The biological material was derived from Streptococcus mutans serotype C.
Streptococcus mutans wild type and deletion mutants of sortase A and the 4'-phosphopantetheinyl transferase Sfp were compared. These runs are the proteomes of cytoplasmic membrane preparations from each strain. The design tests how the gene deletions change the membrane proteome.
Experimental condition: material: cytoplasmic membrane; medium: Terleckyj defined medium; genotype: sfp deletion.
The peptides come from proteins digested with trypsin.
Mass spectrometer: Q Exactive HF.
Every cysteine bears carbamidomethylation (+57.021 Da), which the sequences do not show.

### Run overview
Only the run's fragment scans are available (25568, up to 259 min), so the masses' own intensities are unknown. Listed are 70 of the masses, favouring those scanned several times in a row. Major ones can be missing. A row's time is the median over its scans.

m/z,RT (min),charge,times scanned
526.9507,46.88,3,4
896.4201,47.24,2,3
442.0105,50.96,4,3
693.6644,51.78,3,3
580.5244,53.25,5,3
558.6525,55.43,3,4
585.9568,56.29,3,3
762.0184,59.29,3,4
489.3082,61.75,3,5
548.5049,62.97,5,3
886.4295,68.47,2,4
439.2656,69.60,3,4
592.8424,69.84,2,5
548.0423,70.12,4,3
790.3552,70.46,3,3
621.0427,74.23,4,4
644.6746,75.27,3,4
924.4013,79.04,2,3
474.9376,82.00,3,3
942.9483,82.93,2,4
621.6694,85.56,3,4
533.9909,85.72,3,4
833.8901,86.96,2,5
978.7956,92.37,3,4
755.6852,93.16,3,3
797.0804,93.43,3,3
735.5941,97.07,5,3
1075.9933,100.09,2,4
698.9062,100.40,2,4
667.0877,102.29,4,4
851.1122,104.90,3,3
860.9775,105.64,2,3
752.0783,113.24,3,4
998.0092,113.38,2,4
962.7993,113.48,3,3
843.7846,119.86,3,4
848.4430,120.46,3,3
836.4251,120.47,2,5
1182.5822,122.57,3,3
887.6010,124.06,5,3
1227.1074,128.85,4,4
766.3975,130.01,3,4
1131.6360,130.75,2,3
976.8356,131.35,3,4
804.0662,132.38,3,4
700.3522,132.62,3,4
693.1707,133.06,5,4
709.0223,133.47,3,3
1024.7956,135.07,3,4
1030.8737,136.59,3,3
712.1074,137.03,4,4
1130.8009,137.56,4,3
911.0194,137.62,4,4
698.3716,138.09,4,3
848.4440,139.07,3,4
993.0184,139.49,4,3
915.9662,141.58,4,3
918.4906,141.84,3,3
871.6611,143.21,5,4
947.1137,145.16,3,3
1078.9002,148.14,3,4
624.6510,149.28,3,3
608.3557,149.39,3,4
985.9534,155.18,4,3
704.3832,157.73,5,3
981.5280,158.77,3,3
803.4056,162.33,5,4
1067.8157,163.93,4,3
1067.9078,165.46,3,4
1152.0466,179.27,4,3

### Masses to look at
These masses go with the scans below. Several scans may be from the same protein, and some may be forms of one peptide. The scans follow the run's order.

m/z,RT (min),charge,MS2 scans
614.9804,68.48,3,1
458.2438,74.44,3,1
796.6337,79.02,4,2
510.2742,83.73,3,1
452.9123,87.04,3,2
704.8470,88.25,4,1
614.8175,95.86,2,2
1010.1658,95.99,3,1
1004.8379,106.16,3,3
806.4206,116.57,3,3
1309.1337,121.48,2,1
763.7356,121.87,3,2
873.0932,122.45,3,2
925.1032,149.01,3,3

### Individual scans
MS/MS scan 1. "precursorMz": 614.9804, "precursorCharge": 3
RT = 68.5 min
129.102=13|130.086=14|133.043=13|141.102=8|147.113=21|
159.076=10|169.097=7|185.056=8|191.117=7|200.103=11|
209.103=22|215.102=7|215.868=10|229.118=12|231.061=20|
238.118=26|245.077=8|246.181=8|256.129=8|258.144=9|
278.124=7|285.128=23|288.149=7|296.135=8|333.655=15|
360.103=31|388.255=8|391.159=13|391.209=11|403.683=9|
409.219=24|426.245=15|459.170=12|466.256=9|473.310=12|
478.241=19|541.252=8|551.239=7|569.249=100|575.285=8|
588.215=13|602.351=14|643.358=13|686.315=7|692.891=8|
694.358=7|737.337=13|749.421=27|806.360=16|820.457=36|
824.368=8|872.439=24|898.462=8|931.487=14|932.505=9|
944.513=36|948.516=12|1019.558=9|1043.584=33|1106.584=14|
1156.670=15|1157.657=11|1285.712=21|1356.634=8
Putative IDs:
* HASICPASAQAFENLVK, 90%
Fragment matches:
129.102=13 "y1-H2O"|130.086=14 "y1-NH3"|133.043=13 "immonium C(cam)"|141.102=8 "int PA-CO"|147.113=21 "y1"|
159.076=10 "int AS"|169.097=7 "int PA"|185.056=8 "?"|191.117=7 "?"|200.103=11 "int AQ"|
209.103=22 "b2"|215.102=7 "?"|215.868=10 "?"|229.118=12 "?"|231.061=20 "?"|
238.118=26 "int PAS-H2O"|245.077=8 "?"|246.181=8 "y2"|256.129=8 "int PAS"|258.144=9 "?"|
278.124=7 "b3-H2O"|285.128=23 "b5++"|288.149=7 "?"|296.135=8 "b3"|333.655=15 "b6++"|
360.103=31 "?"|388.255=8 "?"|391.159=13 "int FEN"|391.209=11 "b4-H2O"|403.683=9 "b8-H2O++"|
409.219=24 "b4"|426.245=15 "?"|459.170=12 "?"|466.256=9 "?"|473.310=12 "y4"|
478.241=19 "?"|541.252=8 "a5"|551.239=7 "b5-H2O"|569.249=100 "b5"|575.285=8 "?"|
588.215=13 "?"|602.351=14 "y5"|643.358=13 "?"|686.315=7 "?"|692.891=8 "?"|
694.358=7 "?"|737.337=13 "b7"|749.421=27 "y6"|806.360=16 "b8-H2O"|820.457=36 "y7"|
824.368=8 "b8"|872.439=24 "?"|898.462=8 "?"|931.487=14 "y8-NH3"|932.505=9 "?"|
944.513=36 "?"|948.516=12 "y8"|1019.558=9 "y9"|1043.584=33 "?"|1106.584=14 "y10"|
1156.670=15 "?"|1157.657=11 "?"|1285.712=21 "?"|1356.634=8 "?"

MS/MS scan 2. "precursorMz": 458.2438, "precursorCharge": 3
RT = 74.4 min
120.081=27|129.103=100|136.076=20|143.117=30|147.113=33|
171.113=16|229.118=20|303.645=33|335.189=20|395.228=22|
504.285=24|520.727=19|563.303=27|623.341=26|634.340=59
Putative IDs:
* KFLDM[+15.9949]VVETFK, 90%
Fragment matches:
120.081=27 "immonium F"|129.103=100 "y1-H2O"|136.076=20 "?"|143.117=30 "?"|147.113=33 "y1"|
171.113=16 "?"|229.118=20 "?"|303.645=33 "?"|335.189=20 "?"|395.228=22 "y3"|
504.285=24 "b4"|520.727=19 "?"|563.303=27 "?"|623.341=26 "y5"|634.340=59 "?"

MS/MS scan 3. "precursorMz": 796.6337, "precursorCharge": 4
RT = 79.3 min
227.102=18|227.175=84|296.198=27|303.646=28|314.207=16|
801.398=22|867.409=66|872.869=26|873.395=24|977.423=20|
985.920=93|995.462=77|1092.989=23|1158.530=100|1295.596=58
Putative IDs: not identified

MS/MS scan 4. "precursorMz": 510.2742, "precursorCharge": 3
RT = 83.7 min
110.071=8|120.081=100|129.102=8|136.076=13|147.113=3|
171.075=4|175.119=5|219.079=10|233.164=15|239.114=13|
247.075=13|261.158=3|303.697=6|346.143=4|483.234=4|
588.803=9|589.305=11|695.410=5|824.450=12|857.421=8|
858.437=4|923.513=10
Putative IDs:
* FLDMVVETFKTAK, 90%
Fragment matches:
110.071=8 "?"|120.081=100 "immonium F"|129.102=8 "y1-H2O"|136.076=13 "?"|147.113=3 "y1"|
171.075=4 "?"|175.119=5 "?"|219.079=10 "int DM-CO"|233.164=15 "a2"|239.114=13 "?"|
247.075=13 "int DM"|261.158=3 "b2"|303.697=6 "?"|346.143=4 "int DMV"|483.234=4 "?"|
588.803=9 "?"|589.305=11 "?"|695.410=5 "y6"|824.450=12 "y7"|857.421=8 "?"|
858.437=4 "?"|923.513=10 "y8"

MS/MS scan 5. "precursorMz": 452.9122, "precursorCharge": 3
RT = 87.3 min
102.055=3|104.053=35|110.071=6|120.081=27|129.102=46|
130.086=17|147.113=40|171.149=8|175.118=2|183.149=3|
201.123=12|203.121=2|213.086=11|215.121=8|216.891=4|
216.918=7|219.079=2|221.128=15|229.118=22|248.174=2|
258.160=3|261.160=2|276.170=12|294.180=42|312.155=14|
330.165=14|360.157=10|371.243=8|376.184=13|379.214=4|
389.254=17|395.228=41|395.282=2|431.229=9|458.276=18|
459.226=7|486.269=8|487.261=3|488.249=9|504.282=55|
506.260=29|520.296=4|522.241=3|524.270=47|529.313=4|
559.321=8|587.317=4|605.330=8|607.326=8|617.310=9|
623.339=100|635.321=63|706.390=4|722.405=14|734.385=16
Against scan 2, this peptide measures about 15.99 Da lighter. Recurring here: that scan's b4, y1, y3 and y5.
Putative IDs:
* KFLDMVVETFK, 99%
Fragment matches:
102.055=3 "immonium E"|104.053=35 "immonium M"|110.071=6 "?"|120.081=27 "immonium F"|129.102=46 "y1-H2O"|
130.086=17 "y1-NH3"|147.113=40 "y1"|171.149=8 "?"|175.118=2 "?"|183.149=3 "?"|
201.123=12 "int LD-CO"|203.121=2 "?"|213.086=11 "?"|215.121=8 "?"|216.891=4 "?"|
216.918=7 "?"|219.079=2 "?"|221.128=15 "?"|229.118=22 "int LD"|248.174=2 "a2"|
258.160=3 "b2-H2O"|261.160=2 "int FL"|276.170=12 "b2"|294.180=42 "y2"|312.155=14 "int VET-H2O"|
330.165=14 "int VET"|360.157=10 "int LDM"|371.243=8 "b3-H2O"|376.184=13 "int FLD"|379.214=4 "?"|
389.254=17 "b3"|395.228=41 "y3"|395.282=2 "?"|431.229=9 "?"|458.276=18 "?"|
459.226=7 "int LDMV"|486.269=8 "b4-H2O"|487.261=3 "?"|488.249=9 "?"|504.282=55 "b4"|
506.260=29 "y4-H2O"|520.296=4 "?"|522.241=3 "?"|524.270=47 "y4"|529.313=4 "?"|
559.321=8 "?"|587.317=4 "?"|605.330=8 "y5-H2O"|607.326=8 "a5"|617.310=9 "b5-H2O"|
623.339=100 "y5"|635.321=63 "b5"|706.390=4 "a6"|722.405=14 "y6"|734.385=16 "b6"

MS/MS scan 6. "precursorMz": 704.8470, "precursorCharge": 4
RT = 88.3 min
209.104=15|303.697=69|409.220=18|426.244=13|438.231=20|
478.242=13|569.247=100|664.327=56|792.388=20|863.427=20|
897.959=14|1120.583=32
Compared with scan 1, the neutral mass is about 973.44 Da heavier. Shared peaks include scan 1's b2, b4 and b5.
Putative IDs:
* HASICPASAQAFENLVKEAGAPEGSFK, 90%
Fragment matches:
209.104=15 "b2"|303.697=69 "?"|409.220=18 "b4"|426.244=13 "?"|438.231=20 "y4"|
478.242=13 "?"|569.247=100 "b5"|664.327=56 "y6"|792.388=20 "y8"|863.427=20 "y9"|
897.959=14 "?"|1120.583=32 "y11"

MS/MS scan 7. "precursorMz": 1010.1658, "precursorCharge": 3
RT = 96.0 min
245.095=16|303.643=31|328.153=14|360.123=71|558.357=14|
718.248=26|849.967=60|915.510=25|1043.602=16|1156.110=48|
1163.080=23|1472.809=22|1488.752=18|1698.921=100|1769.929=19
Putative IDs:
* WGDPM[+15.9949]DPETTLAPLSSAEAKEEVLGQIK, 60%
Fragment matches:
245.095=16 "int PM[+15.9949]"|303.643=31 "?"|328.153=14 "?"|360.123=71 "int DPM[+15.9949]"|558.357=14 "y5"|
718.248=26 "b6"|849.967=60 "y16++"|915.510=25 "y8"|1043.602=16 "y9"|1156.110=48 "y22++"|
1163.080=23 "?"|1472.809=22 "?"|1488.752=18 "?"|1698.921=100 "y16"|1769.929=19 "y17"

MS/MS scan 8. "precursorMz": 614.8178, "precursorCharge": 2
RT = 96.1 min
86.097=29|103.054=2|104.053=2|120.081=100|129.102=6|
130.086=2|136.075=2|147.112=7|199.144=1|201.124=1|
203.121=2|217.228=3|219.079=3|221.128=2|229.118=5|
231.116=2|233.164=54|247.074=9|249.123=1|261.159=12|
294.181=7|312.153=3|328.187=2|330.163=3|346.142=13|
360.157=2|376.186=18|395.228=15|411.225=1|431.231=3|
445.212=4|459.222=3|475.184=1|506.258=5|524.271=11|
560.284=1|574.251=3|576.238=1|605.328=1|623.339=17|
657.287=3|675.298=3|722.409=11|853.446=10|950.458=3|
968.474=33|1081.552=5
Compared with scan 5, this peptide measures about 128.09 Da lighter. The peaks in common include that scan's y1, y2, y3, y4, y5 and y6. Moved by the same mass: that scan's b3 to 261.16 (b2 here), b4 to 376.19 (b3 here).
Putative IDs:
* FLDMVVETFK, 99%
Fragment matches:
86.097=29 "immonium L/I"|103.054=2 "?"|104.053=2 "immonium M"|120.081=100 "immonium F"|129.102=6 "y1-H2O"|
130.086=2 "y1-NH3"|136.075=2 "?"|147.112=7 "y1"|199.144=1 "int VV"|201.124=1 "int LD-CO"|
203.121=2 "int MV-CO"|217.228=3 "?"|219.079=3 "int DM-CO"|221.128=2 "int TF-CO"|229.118=5 "int LD"|
231.116=2 "int MV"|233.164=54 "a2"|247.074=9 "int DM"|249.123=1 "int TF"|261.159=12 "b2"|
294.181=7 "y2"|312.153=3 "int VET-H2O"|328.187=2 "int VVE"|330.163=3 "int VET"|346.142=13 "int DMV"|
360.157=2 "int LDM"|376.186=18 "b3"|395.228=15 "y3"|411.225=1 "?"|431.231=3 "?"|
445.212=4 "int DMVV"|459.222=3 "?"|475.184=1 "?"|506.258=5 "y4-H2O"|524.271=11 "y4"|
560.284=1 "?"|574.251=3 "?"|576.238=1 "?"|605.328=1 "y5-H2O"|623.339=17 "y5"|
657.287=3 "?"|675.298=3 "?"|722.409=11 "y6"|853.446=10 "y7"|950.458=3 "y8-H2O"|
968.474=33 "y8"|1081.552=5 "y9"

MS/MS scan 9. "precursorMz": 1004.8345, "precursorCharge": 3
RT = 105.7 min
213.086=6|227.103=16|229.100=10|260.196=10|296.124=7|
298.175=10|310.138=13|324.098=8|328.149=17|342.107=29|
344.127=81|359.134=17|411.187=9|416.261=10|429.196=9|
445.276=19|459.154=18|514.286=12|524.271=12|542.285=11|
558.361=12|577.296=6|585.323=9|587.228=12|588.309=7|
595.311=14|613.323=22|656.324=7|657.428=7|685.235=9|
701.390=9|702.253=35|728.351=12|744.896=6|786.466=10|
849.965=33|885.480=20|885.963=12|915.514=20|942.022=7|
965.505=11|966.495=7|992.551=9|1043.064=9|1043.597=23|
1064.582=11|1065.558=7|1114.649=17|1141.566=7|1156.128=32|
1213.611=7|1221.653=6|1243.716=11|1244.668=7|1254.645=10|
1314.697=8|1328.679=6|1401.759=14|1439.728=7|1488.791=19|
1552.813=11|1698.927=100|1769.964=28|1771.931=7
Putative IDs:
* WGDPMDPETTLAPLSSAEAKEEVLGQIK, 99%
Fragment matches:
213.086=6 "int DP"|227.103=16 "int PE"|229.100=10 "int PM"|260.196=10 "y2"|296.124=7 "?"|
298.175=10 "int PLS"|310.138=13 "int PET-H2O"|324.098=8 "?"|328.149=17 "int PET"|342.107=29 "?"|
344.127=81 "int DPM"|359.134=17 "b3"|411.187=9 "?"|416.261=10 "?"|429.196=9 "int PETT"|
445.276=19 "y4"|459.154=18 "int DPMD"|514.286=12 "?"|524.271=12 "?"|542.285=11 "int PETTL"|
558.361=12 "y5"|577.296=6 "?"|585.323=9 "?"|587.228=12 "b5"|588.309=7 "?"|
595.311=14 "?"|613.323=22 "int PETTLA"|656.324=7 "?"|657.428=7 "y6"|685.235=9 "?"|
701.390=9 "y13++"|702.253=35 "b6"|728.351=12 "?"|744.896=6 "y14++"|786.466=10 "y7"|
849.965=33 "y16++"|885.480=20 "y17++"|885.963=12 "?"|915.514=20 "y8"|942.022=7 "y18++"|
965.505=11 "?"|966.495=7 "?"|992.551=9 "y19++"|1043.064=9 "y20++"|1043.597=23 "y9"|
1064.582=11 "?"|1065.558=7 "?"|1114.649=17 "y10"|1141.566=7 "?"|1156.128=32 "y22++"|
1213.611=7 "?"|1221.653=6 "?"|1243.716=11 "?"|1244.668=7 "?"|1254.645=10 "?"|
1314.697=8 "?"|1328.679=6 "?"|1401.759=14 "y13"|1439.728=7 "?"|1488.791=19 "y14"|
1552.813=11 "?"|1698.927=100 "y16"|1769.964=28 "y17"|1771.931=7 "?"

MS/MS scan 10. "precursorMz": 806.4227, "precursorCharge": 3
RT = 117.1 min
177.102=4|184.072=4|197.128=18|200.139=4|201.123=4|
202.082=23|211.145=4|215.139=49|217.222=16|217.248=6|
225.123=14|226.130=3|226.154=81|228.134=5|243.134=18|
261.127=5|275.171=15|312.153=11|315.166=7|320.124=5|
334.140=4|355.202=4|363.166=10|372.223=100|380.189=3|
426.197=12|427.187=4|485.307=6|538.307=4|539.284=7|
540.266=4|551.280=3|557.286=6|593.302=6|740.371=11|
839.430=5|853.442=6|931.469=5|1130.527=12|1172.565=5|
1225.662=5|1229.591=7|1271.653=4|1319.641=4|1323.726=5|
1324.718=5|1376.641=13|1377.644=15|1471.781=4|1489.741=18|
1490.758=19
Putative IDs:
* ELSNLGFDAFVNEHLVFIPKQ, 90%
Fragment matches:
177.102=4 "?"|184.072=4 "int SN-H2O"|197.128=18 "?"|200.139=4 "int NL-CO"|201.123=4 "int LS"|
202.082=23 "int SN"|211.145=4 "int IP"|215.139=49 "a2"|217.222=16 "?"|217.248=6 "?"|
225.123=14 "b2-H2O"|226.130=3 "?"|226.154=81 "int PK"|228.134=5 "int NL"|243.134=18 "b2"|
261.127=5 "?"|275.171=15 "y2"|312.153=11 "b3-H2O"|315.166=7 "int LSN"|320.124=5 "int GFD"|
334.140=4 "int FDA"|355.202=4 "y3-NH3"|363.166=10 "?"|372.223=100 "y3"|380.189=3 "int EHL"|
426.197=12 "b4-H2O"|427.187=4 "b4-NH3"|485.307=6 "y4"|538.307=4 "?"|539.284=7 "b5-H2O"|
540.266=4 "b5-NH3"|551.280=3 "?"|557.286=6 "b5"|593.302=6 "?"|740.371=11 "?"|
839.430=5 "?"|853.442=6 "?"|931.469=5 "?"|1130.527=12 "?"|1172.565=5 "?"|
1225.662=5 "?"|1229.591=7 "?"|1271.653=4 "?"|1319.641=4 "?"|1323.726=5 "y11"|
1324.718=5 "?"|1376.641=13 "?"|1377.644=15 "?"|1471.781=4 "?"|1489.741=18 "?"|
1490.758=19 "?"

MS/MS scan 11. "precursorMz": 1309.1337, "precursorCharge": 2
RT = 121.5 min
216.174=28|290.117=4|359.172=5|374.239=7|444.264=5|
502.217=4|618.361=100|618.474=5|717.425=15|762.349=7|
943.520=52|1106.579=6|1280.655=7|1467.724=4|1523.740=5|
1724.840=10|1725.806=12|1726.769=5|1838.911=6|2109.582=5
Putative IDs:
* IETGMTFINSGWSSYPEVPFGGIK, 90%
Fragment matches:
216.174=28 "?"|290.117=4 "int TGM"|359.172=5 "int PFGG"|374.239=7 "y4"|444.264=5 "?"|
502.217=4 "?"|618.361=100 "y6"|618.474=5 "?"|717.425=15 "y7"|762.349=7 "b7-H2O"|
943.520=52 "y9"|1106.579=6 "y10"|1280.655=7 "y12"|1467.724=4 "?"|1523.740=5 "y14"|
1724.840=10 "y16"|1725.806=12 "?"|1726.769=5 "?"|1838.911=6 "?"|2109.582=5 "?"

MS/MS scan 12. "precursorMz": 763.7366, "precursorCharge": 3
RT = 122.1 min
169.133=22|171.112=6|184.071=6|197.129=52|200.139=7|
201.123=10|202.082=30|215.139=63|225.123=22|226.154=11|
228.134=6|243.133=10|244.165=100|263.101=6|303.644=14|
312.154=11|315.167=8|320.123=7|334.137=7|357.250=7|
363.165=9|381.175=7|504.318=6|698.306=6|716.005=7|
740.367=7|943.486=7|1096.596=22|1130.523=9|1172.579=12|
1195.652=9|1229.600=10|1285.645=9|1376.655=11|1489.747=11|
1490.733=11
Against scan 10, this peptide measures about 128.06 Da lighter. The peaks in common include scan 10's b2. Moved by the same mass: scan 10's y3 to 244.17 (y2 here), y4 to 357.25 (y3 here).
Putative IDs:
* ELSNLGFDAFVNEHLVFIPK, 90%
Fragment matches:
169.133=22 "?"|171.112=6 "int LG"|184.071=6 "int SN-H2O"|197.129=52 "?"|200.139=7 "int NL-CO"|
201.123=10 "int LS"|202.082=30 "int SN"|215.139=63 "a2"|225.123=22 "b2-H2O"|226.154=11 "y2-H2O"|
228.134=6 "int NL"|243.133=10 "b2"|244.165=100 "y2"|263.101=6 "int FD"|303.644=14 "?"|
312.154=11 "b3-H2O"|315.167=8 "int LSN"|320.123=7 "int GFD"|334.137=7 "int FDA"|357.250=7 "y3"|
363.165=9 "?"|381.175=7 "?"|504.318=6 "y4"|698.306=6 "?"|716.005=7 "?"|
740.367=7 "?"|943.486=7 "?"|1096.596=22 "y9"|1130.523=9 "?"|1172.579=12 "?"|
1195.652=9 "?"|1229.600=10 "?"|1285.645=9 "?"|1376.655=11 "?"|1489.747=11 "?"|
1490.733=11 "?"

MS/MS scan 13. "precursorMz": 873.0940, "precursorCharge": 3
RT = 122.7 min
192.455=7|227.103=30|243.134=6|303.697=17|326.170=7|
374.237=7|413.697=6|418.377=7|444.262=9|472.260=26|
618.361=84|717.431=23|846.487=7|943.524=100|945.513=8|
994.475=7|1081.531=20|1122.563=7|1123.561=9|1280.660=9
The same neutral mass as scan 11, in a different charge state. The peaks in common include scan 11's y4, y6, y7, y9 and y12.
Putative IDs:
* IETGMTFINSGWSSYPEVPFGGIK, 90%
Fragment matches:
192.455=7 "?"|227.103=30 "int PE"|243.134=6 "b2"|303.697=17 "?"|326.170=7 "b3-H2O"|
374.237=7 "y4"|413.697=6 "?"|418.377=7 "?"|444.262=9 "?"|472.260=26 "y9++"|
618.361=84 "y6"|717.431=23 "y7"|846.487=7 "y8"|943.524=100 "y9"|945.513=8 "?"|
994.475=7 "?"|1081.531=20 "?"|1122.563=7 "?"|1123.561=9 "?"|1280.660=9 "y12"

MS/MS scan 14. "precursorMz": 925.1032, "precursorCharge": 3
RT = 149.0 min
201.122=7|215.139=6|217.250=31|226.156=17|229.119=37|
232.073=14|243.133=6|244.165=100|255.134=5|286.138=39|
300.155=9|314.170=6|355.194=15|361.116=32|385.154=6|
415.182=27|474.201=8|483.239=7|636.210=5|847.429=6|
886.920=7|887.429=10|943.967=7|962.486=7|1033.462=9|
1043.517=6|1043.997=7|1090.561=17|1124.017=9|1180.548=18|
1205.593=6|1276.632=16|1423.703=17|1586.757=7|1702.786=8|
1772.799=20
Putative IDs:
* GEVELCAEIADYFADKAEEFLEPK, 90%
Fragment matches:
201.122=7 "int EV-CO"|215.139=6 "int EL-CO"|217.250=31 "?"|226.156=17 "y2-H2O"|229.119=37 "int EV"|
232.073=14 "int CA"|243.133=6 "int EL"|244.165=100 "y2"|255.134=5 "?"|286.138=39 "b3"|
300.155=9 "int IAD"|314.170=6 "int AEI"|355.194=15 "y3-H2O"|361.116=32 "int CAE"|385.154=6 "?"|
415.182=27 "b4"|474.201=8 "int ELCA"|483.239=7 "?"|636.210=5 "?"|847.429=6 "?"|
886.920=7 "y15++"|887.429=10 "y15++ iso1"|943.967=7 "?"|962.486=7 "y8"|1033.462=9 "?"|
1043.517=6 "y18++"|1043.997=7 "?"|1090.561=17 "y9"|1124.017=9 "?"|1180.548=18 "?"|
1205.593=6 "y10"|1276.632=16 "y11"|1423.703=17 "y12"|1586.757=7 "y13"|1702.786=8 "?"|
1772.799=20 "?"

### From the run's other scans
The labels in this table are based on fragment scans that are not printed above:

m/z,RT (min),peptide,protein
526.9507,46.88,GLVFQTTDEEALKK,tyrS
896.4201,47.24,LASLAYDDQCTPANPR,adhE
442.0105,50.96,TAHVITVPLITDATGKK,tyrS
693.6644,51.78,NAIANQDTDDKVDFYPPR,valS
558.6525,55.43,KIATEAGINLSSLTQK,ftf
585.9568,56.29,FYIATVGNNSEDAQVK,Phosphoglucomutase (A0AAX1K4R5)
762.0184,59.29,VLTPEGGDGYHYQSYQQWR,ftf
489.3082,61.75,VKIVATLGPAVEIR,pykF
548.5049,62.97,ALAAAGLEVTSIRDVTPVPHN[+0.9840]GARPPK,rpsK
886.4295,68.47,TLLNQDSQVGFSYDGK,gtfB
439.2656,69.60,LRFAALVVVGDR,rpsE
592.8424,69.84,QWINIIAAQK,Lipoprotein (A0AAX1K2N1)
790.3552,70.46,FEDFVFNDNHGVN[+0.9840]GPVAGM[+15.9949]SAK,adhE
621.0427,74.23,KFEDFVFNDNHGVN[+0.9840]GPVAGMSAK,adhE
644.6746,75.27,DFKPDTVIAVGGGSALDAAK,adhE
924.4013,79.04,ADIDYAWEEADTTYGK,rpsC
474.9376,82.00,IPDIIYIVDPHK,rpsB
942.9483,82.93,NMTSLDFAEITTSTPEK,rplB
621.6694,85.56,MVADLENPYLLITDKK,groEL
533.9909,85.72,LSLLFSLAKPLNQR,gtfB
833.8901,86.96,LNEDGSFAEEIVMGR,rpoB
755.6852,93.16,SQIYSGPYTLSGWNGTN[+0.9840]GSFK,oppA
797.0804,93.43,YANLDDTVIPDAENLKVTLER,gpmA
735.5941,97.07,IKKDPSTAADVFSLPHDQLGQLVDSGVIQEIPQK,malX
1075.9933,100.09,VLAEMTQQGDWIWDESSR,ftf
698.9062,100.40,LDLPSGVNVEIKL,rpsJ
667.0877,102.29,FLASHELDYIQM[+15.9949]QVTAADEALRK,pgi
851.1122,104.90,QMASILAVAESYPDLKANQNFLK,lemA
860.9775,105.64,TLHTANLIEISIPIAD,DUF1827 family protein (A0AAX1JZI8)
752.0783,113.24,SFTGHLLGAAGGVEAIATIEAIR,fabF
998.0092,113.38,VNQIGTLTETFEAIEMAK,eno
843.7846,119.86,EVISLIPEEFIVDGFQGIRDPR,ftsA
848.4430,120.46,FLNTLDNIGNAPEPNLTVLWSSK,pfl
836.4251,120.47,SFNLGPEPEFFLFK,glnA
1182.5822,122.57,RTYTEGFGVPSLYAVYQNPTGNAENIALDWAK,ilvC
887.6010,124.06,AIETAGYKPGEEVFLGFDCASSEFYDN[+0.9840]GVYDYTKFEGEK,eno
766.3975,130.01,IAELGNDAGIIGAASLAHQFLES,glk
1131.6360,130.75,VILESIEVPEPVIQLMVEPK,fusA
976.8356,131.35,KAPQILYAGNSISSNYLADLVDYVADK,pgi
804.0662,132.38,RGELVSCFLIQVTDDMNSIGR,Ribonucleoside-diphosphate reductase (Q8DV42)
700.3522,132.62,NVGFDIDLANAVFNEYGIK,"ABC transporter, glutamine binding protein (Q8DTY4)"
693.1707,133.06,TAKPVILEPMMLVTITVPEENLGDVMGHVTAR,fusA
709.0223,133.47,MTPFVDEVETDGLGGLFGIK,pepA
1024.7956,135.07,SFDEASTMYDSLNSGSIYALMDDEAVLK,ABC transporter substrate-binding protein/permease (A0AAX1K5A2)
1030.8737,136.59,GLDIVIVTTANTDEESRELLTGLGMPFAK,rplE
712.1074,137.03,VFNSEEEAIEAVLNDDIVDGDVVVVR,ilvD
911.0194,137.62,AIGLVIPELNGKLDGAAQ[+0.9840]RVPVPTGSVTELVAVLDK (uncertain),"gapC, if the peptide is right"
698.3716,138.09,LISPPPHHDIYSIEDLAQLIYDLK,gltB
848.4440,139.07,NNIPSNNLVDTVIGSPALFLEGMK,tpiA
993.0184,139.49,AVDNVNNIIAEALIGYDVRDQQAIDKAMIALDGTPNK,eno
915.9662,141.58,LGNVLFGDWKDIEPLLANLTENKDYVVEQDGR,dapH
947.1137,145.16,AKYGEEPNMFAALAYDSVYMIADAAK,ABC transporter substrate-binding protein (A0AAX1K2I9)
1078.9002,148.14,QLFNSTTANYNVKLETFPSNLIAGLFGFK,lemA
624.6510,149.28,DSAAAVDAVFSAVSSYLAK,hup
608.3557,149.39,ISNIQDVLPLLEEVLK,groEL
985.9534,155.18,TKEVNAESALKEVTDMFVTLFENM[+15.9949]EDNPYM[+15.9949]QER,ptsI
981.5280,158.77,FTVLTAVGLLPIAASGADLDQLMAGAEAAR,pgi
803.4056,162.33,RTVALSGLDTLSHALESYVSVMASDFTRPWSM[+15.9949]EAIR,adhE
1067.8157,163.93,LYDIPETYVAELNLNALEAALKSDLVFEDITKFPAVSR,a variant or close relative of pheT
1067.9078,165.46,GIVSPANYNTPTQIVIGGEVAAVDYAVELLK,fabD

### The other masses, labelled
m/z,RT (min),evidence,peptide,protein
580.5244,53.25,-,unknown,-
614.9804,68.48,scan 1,HASICPASAQAFENLVK,NAD-dependent succinate-semialdehyde dehydrogenase (A0AAX1K196)
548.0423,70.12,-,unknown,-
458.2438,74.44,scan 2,KFLDM[+15.9949]VVETFK,NAD-dependent succinate-semialdehyde dehydrogenase (A0AAX1K196)
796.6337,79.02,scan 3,unknown,-
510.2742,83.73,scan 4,FLDMVVETFKTAK,NAD-dependent succinate-semialdehyde dehydrogenase (A0AAX1K196)
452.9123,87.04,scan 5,KFLDMVVETFK,NAD-dependent succinate-semialdehyde dehydrogenase (A0AAX1K196)
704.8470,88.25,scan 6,HASICPASAQAFENLVKEAGAPEGSFK,NAD-dependent succinate-semialdehyde dehydrogenase (A0AAX1K196)
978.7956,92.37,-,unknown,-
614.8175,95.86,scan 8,FLDMVVETFK,NAD-dependent succinate-semialdehyde dehydrogenase (A0AAX1K196)
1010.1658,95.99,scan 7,WGDPM[+15.9949]DPETTLAPLSSAEAKEEVLGQIK (uncertain),"NAD-dependent succinate-semialdehyde dehydrogenase (A0AAX1K196), if the peptide is right"
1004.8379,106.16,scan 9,WGDPMDPETTLAPLSSAEAKEEVLGQIK,NAD-dependent succinate-semialdehyde dehydrogenase (A0AAX1K196)
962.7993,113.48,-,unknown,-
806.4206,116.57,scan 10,ELSNLGFDAFVNEHLVFIPKQ,NAD-dependent succinate-semialdehyde dehydrogenase (A0AAX1K196)
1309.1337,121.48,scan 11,IETGMTFINSGWSSYPEVPFGGIK,NAD-dependent succinate-semialdehyde dehydrogenase (A0AAX1K196)
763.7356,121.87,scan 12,ELSNLGFDAFVNEHLVFIPK,NAD-dependent succinate-semialdehyde dehydrogenase (A0AAX1K196)
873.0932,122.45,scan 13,IETGMTFINSGWSSYPEVPFGGIK,NAD-dependent succinate-semialdehyde dehydrogenase (A0AAX1K196)
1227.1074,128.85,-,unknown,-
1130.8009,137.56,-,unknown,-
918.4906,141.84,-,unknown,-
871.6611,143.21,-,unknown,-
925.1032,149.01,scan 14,GEVELCAEIADYFADKAEEFLEPK,NAD-dependent succinate-semialdehyde dehydrogenase (A0AAX1K196)
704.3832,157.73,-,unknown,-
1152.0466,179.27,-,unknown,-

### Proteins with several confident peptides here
- Scans 1, 2, 4, 5, 6, 8, 9, 10, 11, 12, 13 and 14: 10 peptides of NAD-dependent succinate-semialdehyde dehydrogenase (IGS65_007430, A0AAX1K196). These scans cover residues 83-106, 156-182, 279-320, 408-431 and 438-458 of its 458 residues. Scan 7 may belong here too.